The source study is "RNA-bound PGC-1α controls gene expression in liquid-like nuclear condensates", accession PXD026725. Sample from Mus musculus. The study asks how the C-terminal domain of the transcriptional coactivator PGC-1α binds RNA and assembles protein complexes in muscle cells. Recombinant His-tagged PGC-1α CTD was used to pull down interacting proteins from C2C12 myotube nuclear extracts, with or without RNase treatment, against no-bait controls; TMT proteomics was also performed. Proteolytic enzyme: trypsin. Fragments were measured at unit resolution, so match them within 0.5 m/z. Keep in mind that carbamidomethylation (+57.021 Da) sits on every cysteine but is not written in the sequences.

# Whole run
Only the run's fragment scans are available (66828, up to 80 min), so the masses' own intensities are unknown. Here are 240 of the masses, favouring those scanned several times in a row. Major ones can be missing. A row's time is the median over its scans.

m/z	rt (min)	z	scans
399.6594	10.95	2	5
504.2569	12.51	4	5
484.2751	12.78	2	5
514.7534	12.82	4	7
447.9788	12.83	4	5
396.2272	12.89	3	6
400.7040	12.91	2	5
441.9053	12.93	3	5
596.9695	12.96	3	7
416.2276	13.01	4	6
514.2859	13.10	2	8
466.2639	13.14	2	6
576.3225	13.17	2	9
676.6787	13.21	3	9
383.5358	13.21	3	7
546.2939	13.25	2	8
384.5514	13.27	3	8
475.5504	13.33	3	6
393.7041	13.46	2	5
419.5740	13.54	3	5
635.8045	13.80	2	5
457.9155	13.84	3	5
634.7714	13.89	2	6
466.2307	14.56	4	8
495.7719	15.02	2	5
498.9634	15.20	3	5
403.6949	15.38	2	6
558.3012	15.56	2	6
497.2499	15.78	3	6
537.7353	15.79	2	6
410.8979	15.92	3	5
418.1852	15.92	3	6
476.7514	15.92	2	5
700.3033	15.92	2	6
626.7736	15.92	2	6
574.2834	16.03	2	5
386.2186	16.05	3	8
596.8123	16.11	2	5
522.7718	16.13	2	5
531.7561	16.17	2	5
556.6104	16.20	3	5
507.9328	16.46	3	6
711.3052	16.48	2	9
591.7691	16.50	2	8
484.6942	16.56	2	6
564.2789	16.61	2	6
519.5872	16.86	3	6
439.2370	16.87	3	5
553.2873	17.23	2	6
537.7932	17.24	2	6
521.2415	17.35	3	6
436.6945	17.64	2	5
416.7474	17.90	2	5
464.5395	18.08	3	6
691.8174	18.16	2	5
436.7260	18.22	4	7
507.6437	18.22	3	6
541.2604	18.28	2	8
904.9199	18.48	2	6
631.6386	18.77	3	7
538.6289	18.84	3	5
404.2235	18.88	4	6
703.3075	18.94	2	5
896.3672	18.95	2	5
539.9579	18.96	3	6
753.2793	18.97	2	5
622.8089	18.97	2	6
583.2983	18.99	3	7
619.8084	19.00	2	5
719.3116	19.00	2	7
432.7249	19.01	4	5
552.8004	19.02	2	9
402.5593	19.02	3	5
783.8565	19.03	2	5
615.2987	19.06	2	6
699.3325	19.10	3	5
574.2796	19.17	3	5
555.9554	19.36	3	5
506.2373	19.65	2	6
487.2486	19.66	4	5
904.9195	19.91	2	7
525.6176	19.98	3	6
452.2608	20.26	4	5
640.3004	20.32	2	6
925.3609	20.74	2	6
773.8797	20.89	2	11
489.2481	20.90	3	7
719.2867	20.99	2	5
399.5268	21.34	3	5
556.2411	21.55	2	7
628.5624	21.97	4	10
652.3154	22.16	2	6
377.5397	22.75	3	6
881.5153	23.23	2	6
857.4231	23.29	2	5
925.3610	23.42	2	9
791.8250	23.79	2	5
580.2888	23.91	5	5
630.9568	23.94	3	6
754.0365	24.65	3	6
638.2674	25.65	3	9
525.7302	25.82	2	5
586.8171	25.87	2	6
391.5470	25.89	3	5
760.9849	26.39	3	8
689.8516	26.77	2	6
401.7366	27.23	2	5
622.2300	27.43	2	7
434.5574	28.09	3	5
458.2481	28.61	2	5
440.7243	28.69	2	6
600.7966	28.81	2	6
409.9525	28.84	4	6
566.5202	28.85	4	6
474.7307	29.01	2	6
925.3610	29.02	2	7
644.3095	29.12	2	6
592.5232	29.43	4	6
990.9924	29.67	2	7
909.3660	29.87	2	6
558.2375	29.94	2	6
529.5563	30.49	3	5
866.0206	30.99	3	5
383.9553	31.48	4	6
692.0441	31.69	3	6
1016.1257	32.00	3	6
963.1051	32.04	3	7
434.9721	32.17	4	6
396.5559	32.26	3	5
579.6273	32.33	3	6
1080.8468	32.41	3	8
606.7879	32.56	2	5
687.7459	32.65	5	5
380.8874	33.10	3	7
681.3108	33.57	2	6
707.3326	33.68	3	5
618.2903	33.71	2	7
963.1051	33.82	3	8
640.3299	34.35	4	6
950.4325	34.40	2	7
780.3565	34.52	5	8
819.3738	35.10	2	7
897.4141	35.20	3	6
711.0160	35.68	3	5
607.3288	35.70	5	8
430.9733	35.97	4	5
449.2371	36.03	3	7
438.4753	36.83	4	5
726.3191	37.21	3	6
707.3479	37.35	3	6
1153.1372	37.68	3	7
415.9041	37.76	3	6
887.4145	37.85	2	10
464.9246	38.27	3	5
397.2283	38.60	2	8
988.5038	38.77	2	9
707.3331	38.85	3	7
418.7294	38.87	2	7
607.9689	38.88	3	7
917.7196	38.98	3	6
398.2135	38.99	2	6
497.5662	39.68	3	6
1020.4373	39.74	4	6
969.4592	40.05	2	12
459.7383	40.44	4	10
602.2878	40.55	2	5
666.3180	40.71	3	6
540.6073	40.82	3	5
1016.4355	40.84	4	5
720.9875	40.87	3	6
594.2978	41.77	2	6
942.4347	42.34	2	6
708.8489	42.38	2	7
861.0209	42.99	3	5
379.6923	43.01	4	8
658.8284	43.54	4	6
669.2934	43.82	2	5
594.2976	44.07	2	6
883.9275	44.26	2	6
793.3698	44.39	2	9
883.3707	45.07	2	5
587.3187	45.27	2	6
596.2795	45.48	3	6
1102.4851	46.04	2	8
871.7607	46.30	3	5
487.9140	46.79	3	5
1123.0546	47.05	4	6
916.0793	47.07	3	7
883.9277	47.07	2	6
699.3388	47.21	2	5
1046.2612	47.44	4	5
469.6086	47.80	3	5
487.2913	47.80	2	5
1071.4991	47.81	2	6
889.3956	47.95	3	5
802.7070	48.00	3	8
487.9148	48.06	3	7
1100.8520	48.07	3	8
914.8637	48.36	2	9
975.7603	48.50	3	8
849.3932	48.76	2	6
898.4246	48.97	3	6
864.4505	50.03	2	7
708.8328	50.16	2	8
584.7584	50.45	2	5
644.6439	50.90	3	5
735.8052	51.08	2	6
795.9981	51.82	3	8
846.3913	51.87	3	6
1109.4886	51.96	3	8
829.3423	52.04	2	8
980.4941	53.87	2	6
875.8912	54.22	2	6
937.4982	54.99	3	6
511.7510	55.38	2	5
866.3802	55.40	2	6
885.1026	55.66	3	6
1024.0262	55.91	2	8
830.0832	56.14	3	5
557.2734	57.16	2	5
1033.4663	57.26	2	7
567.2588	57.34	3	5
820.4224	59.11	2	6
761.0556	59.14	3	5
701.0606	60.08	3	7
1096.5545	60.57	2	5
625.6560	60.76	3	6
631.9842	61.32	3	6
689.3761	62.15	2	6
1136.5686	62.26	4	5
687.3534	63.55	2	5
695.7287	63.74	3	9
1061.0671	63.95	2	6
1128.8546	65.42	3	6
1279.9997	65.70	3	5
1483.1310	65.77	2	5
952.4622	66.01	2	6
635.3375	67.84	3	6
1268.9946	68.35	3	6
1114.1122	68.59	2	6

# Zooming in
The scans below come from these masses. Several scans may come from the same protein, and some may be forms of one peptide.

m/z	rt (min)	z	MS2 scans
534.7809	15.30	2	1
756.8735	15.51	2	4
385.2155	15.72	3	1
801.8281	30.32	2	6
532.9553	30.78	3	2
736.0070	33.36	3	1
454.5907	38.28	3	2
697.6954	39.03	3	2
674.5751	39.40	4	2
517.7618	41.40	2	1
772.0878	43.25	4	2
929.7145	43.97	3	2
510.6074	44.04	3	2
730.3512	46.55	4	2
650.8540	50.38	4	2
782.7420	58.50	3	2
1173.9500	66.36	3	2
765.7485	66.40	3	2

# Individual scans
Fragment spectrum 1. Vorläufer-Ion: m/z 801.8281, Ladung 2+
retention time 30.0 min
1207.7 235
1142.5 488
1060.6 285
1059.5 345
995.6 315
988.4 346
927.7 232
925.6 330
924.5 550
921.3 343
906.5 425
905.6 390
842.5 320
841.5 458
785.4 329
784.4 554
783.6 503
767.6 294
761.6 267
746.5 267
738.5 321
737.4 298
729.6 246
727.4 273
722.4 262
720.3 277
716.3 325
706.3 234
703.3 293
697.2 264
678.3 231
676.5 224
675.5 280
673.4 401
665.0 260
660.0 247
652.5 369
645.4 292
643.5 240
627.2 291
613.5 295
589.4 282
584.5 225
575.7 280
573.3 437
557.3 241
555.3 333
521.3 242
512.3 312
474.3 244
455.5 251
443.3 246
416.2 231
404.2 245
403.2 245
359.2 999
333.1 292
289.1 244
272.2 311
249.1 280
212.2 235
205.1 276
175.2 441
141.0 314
Proposed peptide: unidentified

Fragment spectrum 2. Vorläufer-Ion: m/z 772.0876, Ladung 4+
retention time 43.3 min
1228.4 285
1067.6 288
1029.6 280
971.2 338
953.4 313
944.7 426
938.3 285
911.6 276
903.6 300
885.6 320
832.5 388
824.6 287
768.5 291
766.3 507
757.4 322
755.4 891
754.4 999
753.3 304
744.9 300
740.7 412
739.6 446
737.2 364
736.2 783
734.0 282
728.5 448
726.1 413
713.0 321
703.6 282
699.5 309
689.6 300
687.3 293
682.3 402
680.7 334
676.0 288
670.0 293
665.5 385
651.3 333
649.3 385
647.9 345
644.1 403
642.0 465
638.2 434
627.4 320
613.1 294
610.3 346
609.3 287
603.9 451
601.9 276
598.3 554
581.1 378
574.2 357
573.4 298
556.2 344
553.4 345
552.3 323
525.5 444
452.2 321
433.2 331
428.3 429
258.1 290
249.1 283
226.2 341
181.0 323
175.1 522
Proposed peptide: GLKEGINPGYDDYADSDEDQHDAYLER
ID confidence: confident
What each peak is:
mz,ion
175.1,y1
651.3,y5
766.3,y6
903.6,y7
832.5,y14²⁺
428.3,b4
598.3,b6
1029.6,b10

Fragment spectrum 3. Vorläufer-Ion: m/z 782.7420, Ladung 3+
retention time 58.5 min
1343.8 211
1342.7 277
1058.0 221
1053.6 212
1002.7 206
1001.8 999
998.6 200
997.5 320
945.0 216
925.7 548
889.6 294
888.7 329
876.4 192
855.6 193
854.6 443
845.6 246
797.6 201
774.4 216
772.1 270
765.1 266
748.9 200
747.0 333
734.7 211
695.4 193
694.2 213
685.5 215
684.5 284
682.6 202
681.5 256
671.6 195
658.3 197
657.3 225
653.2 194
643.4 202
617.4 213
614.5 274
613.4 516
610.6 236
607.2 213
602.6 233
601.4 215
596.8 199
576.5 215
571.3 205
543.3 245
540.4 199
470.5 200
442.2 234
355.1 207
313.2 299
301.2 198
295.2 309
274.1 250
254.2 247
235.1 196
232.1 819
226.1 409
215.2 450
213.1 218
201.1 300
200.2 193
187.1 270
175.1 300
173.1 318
Proposed peptide: ACIPQSFTVDSSKAGLAPLEVR
ID confidence: confident
What each peak is:
mz,ion
175.1,y1
274.1,y2
613.4,y5
684.5,y6
797.6,y7
854.6,y8
925.7,y9
1053.6,y10
571.3,y11²⁺
1342.7,y13
772.1,y15²⁺
845.6,y16²⁺
1001.8,y19²⁺
1058.0,y20²⁺
232.1,b2
173.1,b3²⁺
442.2,b4
657.3,b6
747.0,b14²⁺
855.6,y8 13C
1343.8,y13 13C

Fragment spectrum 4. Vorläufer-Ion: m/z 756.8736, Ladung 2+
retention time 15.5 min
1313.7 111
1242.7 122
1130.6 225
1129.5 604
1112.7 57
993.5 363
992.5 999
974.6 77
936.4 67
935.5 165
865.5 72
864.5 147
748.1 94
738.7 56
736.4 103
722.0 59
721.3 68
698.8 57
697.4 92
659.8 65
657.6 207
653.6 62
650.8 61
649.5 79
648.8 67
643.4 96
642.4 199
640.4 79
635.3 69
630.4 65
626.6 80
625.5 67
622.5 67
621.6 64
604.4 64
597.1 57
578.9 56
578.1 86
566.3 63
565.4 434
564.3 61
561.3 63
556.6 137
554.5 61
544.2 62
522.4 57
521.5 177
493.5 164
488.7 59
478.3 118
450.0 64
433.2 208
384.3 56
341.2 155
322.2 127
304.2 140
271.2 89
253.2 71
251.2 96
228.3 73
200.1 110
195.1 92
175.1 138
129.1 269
Proposed peptide: AKALHGAQTSDEER
ID confidence: confident
What each peak is:
mz,ion
175.1,y1
304.2,y2
433.2,y3
635.3,y5
736.4,y6
864.5,y7
935.5,y8
992.5,y9
1129.5,y10
565.4,y10²⁺
1242.7,y11
1313.7,y12
657.6,y12²⁺
200.1,b2
271.2,b3
384.3,b4
521.5,b5
649.5,b7
974.6,y9-H2O
1112.7,y10-NH3
253.2,b3-H2O
561.3,b6-NH3
493.5,a5
748.1,prec-H2O²⁺
522.4,b5 13C
865.5,y7 13C
936.4,y8 13C
993.5,y9 13C
1130.6,y10 13C

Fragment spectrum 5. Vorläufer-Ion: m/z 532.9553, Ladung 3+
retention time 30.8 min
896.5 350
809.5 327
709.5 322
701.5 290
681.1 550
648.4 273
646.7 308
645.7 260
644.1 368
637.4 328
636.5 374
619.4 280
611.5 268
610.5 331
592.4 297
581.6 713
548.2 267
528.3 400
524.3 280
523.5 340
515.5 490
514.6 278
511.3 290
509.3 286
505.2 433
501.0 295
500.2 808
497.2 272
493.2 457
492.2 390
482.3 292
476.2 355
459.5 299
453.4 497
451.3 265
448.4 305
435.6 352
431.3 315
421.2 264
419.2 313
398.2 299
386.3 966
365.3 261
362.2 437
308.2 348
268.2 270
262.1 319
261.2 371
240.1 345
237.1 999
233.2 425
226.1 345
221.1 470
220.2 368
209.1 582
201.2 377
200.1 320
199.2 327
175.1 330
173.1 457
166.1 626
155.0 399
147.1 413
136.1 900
Proposed peptide: VHAQGPGLKEAFTNK
ID confidence: confident
What each peak is:
mz,ion
147.1,y1
261.2,y2
362.2,y3
509.3,y4
709.5,y6
419.2,y7²⁺
581.6,y11²⁺
645.7,y12²⁺
681.1,y13²⁺
237.1,b2
308.2,b3
493.2,b5
209.1,a2

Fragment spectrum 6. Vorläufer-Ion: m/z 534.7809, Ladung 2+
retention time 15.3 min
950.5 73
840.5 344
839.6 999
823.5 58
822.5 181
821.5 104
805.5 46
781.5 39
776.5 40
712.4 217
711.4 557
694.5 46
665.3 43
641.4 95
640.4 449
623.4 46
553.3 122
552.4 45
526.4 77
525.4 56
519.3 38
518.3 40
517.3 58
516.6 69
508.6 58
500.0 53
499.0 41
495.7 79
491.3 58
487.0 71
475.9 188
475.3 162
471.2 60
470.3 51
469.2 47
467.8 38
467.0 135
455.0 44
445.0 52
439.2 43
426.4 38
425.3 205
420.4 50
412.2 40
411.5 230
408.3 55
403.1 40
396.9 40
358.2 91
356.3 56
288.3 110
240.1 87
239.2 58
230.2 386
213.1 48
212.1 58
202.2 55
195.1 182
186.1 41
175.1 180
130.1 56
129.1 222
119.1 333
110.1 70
Proposed peptide: TQQASQHIR
ID confidence: confident
What each peak is:
mz,ion
175.1,y1
288.3,y2
425.3,y3
553.3,y4
640.4,y5
711.4,y6
356.3,y6²⁺
839.6,y7
420.4,y7²⁺
230.2,b2
358.2,b3
781.5,b7
408.3,y3-NH3
623.4,y5-NH3
821.5,y7-H2O
822.5,y7-NH3
411.5,y7-H2O²⁺
950.5,y8-NH3
475.3,y8-H2O²⁺
212.1,b2-H2O
412.2,b4-NH3
202.2,a2
110.1,Imm-H
426.4,y3 13C
641.4,y5 13C
712.4,y6 13C
823.5,y7-NH3 13C
840.5,y7 13C

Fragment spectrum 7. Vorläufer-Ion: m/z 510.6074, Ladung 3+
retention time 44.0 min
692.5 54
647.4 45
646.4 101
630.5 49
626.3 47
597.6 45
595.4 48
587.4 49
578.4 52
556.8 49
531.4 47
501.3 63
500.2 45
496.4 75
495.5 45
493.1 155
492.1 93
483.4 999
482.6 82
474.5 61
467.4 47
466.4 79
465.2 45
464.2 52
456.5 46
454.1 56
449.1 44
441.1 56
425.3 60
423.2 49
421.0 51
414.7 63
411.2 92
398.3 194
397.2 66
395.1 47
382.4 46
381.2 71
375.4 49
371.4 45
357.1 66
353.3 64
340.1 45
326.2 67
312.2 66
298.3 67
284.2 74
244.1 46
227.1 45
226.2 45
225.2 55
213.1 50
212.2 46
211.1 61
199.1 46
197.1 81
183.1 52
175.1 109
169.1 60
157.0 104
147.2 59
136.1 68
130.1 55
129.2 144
Proposed peptide: GVNPDASEILHIHK
ID confidence: confident
What each peak is:
mz,ion
147.2,y1
284.2,y2
397.2,y3
157.0,b2
483.4,b5
129.2,a2 or y1-H2O

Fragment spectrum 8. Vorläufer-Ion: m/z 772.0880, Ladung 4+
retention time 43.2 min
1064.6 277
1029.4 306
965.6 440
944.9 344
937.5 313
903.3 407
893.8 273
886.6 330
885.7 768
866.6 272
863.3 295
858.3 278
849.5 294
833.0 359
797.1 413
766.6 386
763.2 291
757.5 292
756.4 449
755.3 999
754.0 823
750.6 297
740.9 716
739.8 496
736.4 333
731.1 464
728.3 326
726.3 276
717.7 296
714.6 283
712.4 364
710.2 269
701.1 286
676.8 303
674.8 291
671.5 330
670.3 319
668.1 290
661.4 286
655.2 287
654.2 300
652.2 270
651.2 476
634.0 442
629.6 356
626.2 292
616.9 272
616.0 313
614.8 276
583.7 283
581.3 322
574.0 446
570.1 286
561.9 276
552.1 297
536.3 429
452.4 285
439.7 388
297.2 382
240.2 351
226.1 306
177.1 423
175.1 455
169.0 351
The same precursor as scan 2 and at about the same time. Recurring here: that scan's y1, y5 and y7.
Proposed peptide: GLKEGINPGYDDYADSDEDQHDAYLER
ID confidence: fairly confident
What each peak is:
mz,ion
175.1,y1
651.2,y5
903.3,y7
452.4,y7²⁺
797.1,y13²⁺
740.9,y18³⁺
712.4,b7
866.6,b9
849.5,b9-NH3
1029.4,b10 or y17²⁺

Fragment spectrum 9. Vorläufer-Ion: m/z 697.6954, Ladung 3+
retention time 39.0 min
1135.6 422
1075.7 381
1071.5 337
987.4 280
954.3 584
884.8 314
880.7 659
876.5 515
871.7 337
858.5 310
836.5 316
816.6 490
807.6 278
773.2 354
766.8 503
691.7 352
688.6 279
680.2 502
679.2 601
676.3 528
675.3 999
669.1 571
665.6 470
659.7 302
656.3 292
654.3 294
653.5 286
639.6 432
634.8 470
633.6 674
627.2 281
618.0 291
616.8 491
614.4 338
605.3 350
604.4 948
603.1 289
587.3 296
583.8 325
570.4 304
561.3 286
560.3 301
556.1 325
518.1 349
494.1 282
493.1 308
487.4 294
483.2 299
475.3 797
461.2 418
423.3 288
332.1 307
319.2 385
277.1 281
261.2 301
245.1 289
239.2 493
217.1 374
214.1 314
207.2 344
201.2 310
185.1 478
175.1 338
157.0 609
Proposed peptide: SPFEVNVDKAQGDASKVTAK
ID confidence: fairly confident
What each peak is:
mz,ion
319.2,y3
633.6,y6
876.5,y9
1075.7,y11
766.8,y15²⁺
880.7,y17²⁺
587.3,y17³⁺
954.3,y18²⁺
185.1,b2
332.1,b3
461.2,b4
560.3,b5
656.3,b6-H2O
157.0,a2
691.7,prec-H2O³⁺

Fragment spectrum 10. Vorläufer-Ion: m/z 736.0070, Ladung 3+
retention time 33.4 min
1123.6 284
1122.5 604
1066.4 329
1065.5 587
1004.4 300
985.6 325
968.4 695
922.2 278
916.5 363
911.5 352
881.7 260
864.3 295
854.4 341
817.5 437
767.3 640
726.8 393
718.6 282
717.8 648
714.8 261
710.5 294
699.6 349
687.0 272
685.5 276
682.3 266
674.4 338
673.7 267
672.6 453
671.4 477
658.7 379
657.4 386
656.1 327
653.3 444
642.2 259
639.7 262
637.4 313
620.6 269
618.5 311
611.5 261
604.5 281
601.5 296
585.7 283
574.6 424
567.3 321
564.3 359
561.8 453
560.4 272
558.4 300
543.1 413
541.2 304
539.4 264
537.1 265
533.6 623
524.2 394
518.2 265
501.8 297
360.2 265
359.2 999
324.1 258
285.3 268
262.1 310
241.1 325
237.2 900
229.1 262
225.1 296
Proposed peptide: VHSPSGAVEECHVSELEPDK
ID confidence: leaning
What each peak is:
mz,ion
262.1,y2
359.2,y3
601.5,y5
817.5,y7
916.5,y8
567.3,y15³⁺
985.6,y18²⁺
237.2,b2
324.1,b3
864.3,b9
360.2,y3 13C

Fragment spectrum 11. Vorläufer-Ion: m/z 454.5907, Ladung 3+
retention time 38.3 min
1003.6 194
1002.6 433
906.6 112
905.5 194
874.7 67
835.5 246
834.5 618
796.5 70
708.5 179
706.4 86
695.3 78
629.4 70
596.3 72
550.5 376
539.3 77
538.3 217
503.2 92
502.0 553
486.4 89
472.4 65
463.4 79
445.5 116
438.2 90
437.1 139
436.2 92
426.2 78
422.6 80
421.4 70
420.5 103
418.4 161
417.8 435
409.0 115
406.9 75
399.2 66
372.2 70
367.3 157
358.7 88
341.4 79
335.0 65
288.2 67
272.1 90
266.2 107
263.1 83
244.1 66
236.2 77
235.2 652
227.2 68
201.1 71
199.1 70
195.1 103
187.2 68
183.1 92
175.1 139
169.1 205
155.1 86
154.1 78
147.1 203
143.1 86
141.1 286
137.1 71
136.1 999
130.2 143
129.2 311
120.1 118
Proposed peptide: YVPPAPGRYTIK
ID confidence: confident
What each peak is:
mz,ion
147.1,y1
834.5,y7
417.8,y7²⁺
905.5,y8
1002.6,y9
502.0,y9²⁺
335.0,y9³⁺
550.5,y10²⁺
263.1,b2
129.2,y1-H2O
235.2,a2
136.1,Imm-Y
835.5,y7 13C
906.6,y8 13C
1003.6,y9 13C

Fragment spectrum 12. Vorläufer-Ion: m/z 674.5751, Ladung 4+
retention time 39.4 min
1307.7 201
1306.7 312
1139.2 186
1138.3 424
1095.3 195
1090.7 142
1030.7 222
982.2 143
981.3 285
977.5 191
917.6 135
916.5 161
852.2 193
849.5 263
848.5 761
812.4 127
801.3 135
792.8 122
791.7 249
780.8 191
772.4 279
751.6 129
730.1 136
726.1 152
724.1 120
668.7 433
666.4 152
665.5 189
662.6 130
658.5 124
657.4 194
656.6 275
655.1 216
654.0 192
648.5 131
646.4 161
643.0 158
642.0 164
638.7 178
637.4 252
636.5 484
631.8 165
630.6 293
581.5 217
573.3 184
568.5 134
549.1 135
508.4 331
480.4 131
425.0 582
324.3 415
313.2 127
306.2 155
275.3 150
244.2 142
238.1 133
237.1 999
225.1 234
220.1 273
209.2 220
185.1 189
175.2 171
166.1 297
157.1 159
Proposed peptide: VHSPSGAVEECHVSELEPDKYAVR
ID confidence: confident
What each peak is:
mz,ion
175.2,y1
636.5,y5
751.6,y6
848.5,y7
425.0,y7²⁺
977.5,y8
1090.7,y9
1306.7,y11
654.0,y11²⁺
852.2,y14²⁺
916.5,y15²⁺
981.3,y16²⁺
1138.3,y20²⁺
791.7,y21³⁺
237.1,b2
324.3,b3
306.2,b3-H2O
209.2,a2
508.4,y4 or b5
1030.7,y17²⁺ or b19²⁺
637.4,y5 13C
849.5,y7 13C
1307.7,y11 13C

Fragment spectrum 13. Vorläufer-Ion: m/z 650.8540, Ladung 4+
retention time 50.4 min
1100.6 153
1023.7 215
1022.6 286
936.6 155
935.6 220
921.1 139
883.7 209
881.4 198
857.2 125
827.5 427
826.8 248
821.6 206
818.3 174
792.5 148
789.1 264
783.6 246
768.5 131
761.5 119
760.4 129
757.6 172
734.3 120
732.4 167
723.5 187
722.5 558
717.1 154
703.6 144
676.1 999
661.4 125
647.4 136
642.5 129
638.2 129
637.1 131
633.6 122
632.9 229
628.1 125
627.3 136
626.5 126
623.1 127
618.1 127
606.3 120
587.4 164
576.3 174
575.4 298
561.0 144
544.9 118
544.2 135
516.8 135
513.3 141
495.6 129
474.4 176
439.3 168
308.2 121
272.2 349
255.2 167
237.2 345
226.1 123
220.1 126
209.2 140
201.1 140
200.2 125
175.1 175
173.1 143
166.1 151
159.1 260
Compared with scan 5, this peptide measures about 1003.54 Da heavier. Recurring here: scan 5's b2 and b3. Moved by the same mass, divided by the ion's charge: that scan's y7²⁺ to 921.1 (y16²⁺ here).
Proposed peptide: VHAQGPGLKEAFTNKSNVFTVVTR
ID confidence: confident
What each peak is:
mz,ion
175.1,y1
474.4,y4
575.4,y5
722.5,y6
821.6,y7
935.6,y8
1022.6,y9
632.9,y11²⁺
792.5,y14²⁺
857.2,y15²⁺
921.1,y16²⁺
237.2,b2
308.2,b3
647.4,b7
760.4,b8
544.9,b11²⁺
676.1,b19³⁺
209.2,a2
723.5,y6 13C
936.6,y8 13C
1023.7,y9 13C

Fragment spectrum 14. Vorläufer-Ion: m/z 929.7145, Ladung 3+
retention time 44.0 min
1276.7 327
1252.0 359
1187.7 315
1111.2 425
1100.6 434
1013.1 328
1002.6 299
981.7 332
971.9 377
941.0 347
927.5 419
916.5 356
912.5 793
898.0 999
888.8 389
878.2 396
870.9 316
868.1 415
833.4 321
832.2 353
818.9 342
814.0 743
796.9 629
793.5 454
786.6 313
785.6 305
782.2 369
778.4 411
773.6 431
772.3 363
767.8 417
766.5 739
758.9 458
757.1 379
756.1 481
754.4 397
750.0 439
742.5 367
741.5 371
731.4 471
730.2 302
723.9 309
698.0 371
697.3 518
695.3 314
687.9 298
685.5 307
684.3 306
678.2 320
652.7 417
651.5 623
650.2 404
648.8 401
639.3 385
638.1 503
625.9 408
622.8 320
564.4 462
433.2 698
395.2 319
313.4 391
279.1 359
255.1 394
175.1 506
Relative to scan 2, the neutral mass is about 298.20 Da lighter. The peaks in common include scan 2's y1, y5 and y6. Shifted by that mass: that scan's b10 to 731.4 (b7 here).
Proposed peptide: EGINPGYDDYADSDEDQHDAYLER
ID confidence: fairly confident
What each peak is:
mz,ion
175.1,y1
651.5,y5
766.5,y6
796.9,y13²⁺
971.9,y16²⁺
1187.7,y20²⁺
868.1,y22³⁺
731.4,b7
1002.6,b18-H2O²⁺

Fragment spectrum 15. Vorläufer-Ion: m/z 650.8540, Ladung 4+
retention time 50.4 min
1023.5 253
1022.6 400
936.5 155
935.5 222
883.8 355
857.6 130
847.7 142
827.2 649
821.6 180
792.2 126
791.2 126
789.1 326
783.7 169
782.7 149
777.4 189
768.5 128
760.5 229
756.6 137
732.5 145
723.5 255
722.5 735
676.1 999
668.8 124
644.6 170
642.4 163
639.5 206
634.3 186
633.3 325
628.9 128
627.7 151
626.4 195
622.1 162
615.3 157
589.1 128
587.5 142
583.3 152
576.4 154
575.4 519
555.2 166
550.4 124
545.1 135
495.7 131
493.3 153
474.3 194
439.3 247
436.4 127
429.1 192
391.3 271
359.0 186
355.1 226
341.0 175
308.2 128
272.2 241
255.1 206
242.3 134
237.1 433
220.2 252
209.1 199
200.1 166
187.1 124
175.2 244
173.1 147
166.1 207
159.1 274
The same precursor as scan 13 and at about the same time. The peaks in common include that scan's b19³⁺, y1, y4, y5, y6, y7, y8 and y9.
Proposed peptide: VHAQGPGLKEAFTNKSNVFTVVTR
ID confidence: confident
What each peak is:
mz,ion
175.2,y1
474.3,y4
575.4,y5
722.5,y6
821.6,y7
935.5,y8
1022.6,y9
789.1,y22³⁺
237.1,b2
308.2,b3
436.4,b4
493.3,b5
760.5,b8
545.1,b11²⁺
676.1,b19³⁺
732.5,a8
576.4,y5 13C
723.5,y6 13C
936.5,y8 13C
1023.5,y9 13C

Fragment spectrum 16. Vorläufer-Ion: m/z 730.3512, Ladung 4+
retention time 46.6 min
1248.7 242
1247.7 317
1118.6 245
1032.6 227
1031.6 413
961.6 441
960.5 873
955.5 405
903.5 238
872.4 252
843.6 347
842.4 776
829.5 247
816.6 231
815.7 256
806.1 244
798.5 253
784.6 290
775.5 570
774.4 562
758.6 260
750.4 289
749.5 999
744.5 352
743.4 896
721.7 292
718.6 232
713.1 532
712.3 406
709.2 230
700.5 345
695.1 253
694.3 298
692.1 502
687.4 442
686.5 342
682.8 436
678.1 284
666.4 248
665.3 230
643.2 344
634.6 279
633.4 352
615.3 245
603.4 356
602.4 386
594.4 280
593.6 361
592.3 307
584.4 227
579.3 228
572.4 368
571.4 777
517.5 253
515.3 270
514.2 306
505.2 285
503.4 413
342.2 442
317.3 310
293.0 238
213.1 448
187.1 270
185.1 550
Proposed peptide: SGLKANEPTHFTVDCTEAGEGDVSVGIK
ID confidence: fairly confident
What each peak is:
mz,ion
317.3,y3
503.4,y5
602.4,y6
774.4,y8
903.5,y9
960.5,y10
1031.6,y11
571.4,b6
700.5,b7
692.1,b13²⁺
749.5,b14²⁺
829.5,b15²⁺
806.1,b23³⁺
584.4,y6-H2O
572.4,b6 13C
961.6,y10 13C
1032.6,y11 13C

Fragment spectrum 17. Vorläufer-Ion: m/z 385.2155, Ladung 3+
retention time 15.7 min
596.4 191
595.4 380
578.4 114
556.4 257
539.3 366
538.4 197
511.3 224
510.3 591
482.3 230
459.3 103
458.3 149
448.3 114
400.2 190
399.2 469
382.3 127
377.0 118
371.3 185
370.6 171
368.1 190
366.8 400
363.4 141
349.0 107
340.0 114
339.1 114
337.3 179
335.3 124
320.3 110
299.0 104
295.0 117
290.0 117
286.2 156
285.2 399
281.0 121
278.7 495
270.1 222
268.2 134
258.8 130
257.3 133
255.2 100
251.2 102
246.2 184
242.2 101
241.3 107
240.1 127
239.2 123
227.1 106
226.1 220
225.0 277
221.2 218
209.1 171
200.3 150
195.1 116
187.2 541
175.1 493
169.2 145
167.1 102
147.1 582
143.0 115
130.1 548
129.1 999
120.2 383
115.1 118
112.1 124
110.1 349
Proposed peptide: KAHQLQSDVK
ID confidence: fairly confident
What each peak is:
mz,ion
147.1,y1
246.2,y2
448.3,y4
200.3,b2
337.3,b3
169.2,b3²⁺
578.4,b5
129.1,y1-H2O
110.1,Imm-H

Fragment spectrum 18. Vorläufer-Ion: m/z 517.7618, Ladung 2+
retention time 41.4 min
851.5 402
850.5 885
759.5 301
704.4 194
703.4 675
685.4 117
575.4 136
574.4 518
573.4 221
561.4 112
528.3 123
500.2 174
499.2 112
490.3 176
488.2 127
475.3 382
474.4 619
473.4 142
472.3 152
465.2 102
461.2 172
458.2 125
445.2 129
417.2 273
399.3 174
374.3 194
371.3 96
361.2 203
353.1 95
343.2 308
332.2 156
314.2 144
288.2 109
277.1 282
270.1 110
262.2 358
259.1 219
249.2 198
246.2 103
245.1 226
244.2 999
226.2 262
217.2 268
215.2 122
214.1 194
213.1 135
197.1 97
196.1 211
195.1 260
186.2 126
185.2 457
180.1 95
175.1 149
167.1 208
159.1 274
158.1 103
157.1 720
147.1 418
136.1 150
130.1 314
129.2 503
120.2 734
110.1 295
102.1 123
Against scan 9, this peptide measures about 1056.56 Da lighter. Recurring here: that scan's b2, b3 and b4.
Proposed peptide: SPFEVNVDK
ID confidence: confident
What each peak is:
mz,ion
147.1,y1
262.2,y2
361.2,y3
475.3,y4
574.4,y5
703.4,y6
850.5,y7
474.4,y8²⁺
185.2,b2
332.2,b3
461.2,b4
129.2,y1-H2O
685.4,y6-H2O
167.1,b2-H2O
314.2,b3-H2O
157.1,a2
343.2,y3-H2O or y6-H2O²⁺
120.2,Imm-F
575.4,y5 13C
704.4,y6 13C
851.5,y7 13C

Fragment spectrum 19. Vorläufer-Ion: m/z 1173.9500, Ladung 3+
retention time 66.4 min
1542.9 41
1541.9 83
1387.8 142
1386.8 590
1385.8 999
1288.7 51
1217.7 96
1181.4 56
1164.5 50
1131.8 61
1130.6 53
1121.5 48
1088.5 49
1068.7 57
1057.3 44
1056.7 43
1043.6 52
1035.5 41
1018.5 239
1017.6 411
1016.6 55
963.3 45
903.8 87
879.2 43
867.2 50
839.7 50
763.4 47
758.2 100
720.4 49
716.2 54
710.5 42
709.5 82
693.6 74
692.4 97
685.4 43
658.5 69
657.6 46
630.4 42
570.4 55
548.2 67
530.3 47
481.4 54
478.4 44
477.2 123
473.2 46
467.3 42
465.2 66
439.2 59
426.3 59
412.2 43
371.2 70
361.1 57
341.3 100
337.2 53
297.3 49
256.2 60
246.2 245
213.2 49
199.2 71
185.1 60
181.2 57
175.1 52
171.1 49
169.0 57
Proposed peptide: VLPTYDASKVTASGPGLSAYGVPASLPVEFAIDAR
ID confidence: fairly confident
What each peak is:
mz,ion
175.1,y1
246.2,y2
361.1,y3
181.2,y3²⁺
692.4,y6
1017.6,y9
1130.6,y10
1217.7,y11
1288.7,y12
1385.8,y13
1541.9,y15
213.2,b2
185.1,a2
1386.8,y13 13C
1542.9,y15 13C

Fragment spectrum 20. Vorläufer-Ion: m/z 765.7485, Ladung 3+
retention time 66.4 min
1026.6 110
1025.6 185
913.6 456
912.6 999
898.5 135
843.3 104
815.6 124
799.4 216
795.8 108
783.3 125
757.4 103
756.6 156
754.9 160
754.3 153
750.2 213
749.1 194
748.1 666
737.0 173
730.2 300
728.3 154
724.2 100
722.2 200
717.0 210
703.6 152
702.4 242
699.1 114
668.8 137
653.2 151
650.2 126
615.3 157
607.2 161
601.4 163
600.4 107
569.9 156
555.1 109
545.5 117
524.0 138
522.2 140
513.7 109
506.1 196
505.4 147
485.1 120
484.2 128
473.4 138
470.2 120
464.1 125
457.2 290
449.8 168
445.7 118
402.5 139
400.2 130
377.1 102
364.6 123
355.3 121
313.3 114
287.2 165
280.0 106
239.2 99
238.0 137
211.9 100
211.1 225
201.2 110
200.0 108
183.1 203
Proposed peptide: QDQDIQAVATSLLPLTQANLR
ID confidence: confident
What each peak is:
mz,ion
473.4,y4
601.4,y5
702.4,y6
815.6,y7
912.6,y8
1025.6,y9
569.9,y10²⁺
728.3,b6
799.4,b7
470.2,b4-NH3
913.6,y8 13C

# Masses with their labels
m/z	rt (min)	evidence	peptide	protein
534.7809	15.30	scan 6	TQQASQHIR	Larp7
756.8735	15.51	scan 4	AKALHGAQTSDEER	Slirp
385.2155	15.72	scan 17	KAHQLQSDVK	Nrap
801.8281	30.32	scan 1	not assigned	-
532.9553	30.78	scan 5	VHAQGPGLKEAFTNK	Flnb
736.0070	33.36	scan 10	VHSPSGAVEECHVSELEPDK (uncertain)	Flnb, if the peptide is right
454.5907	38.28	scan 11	YVPPAPGRYTIK	Flnb
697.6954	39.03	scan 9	SPFEVNVDKAQGDASKVTAK	Flnb
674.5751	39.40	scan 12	VHSPSGAVEECHVSELEPDKYAVR	Flnb
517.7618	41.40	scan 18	SPFEVNVDK	Flnb
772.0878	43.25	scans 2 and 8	GLKEGINPGYDDYADSDEDQHDAYLER	Ssrp1
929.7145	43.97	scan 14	EGINPGYDDYADSDEDQHDAYLER	Ssrp1
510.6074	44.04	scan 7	GVNPDASEILHIHK	Nrap
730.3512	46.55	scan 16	SGLKANEPTHFTVDCTEAGEGDVSVGIK	Flnb
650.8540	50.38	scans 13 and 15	VHAQGPGLKEAFTNKSNVFTVVTR	Flnb
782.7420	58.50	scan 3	ACIPQSFTVDSSKAGLAPLEVR	Flnb
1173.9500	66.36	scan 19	VLPTYDASKVTASGPGLSAYGVPASLPVEFAIDAR	Flnb
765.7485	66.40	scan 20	QDQDIQAVATSLLPLTQANLR	Shfl

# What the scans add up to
- Scans 2, 8 and 14: 2 peptides of FACT complex subunit SSRP1 (Ssrp1, Q08943). These scans cover residues 429-455 of its 708 residues.
- Scans 3, 5, 9, 11, 12, 13, 15, 16, 18 and 19: 9 peptides of Filamin-B (Flnb, Q80X90). These scans cover residues 341-360, 755-782, 811-822, 1331-1354, 1437-1458, 1511-1545 and 2323-2346 of its 2602 residues. Scan 10 may belong here too.
- Scans 7 and 17: 2 peptides of Nebulin-related-anchoring protein (Nrap, Q80XB4). These scans cover residues 1642-1651 and 1709-1722 of its 1728 residues.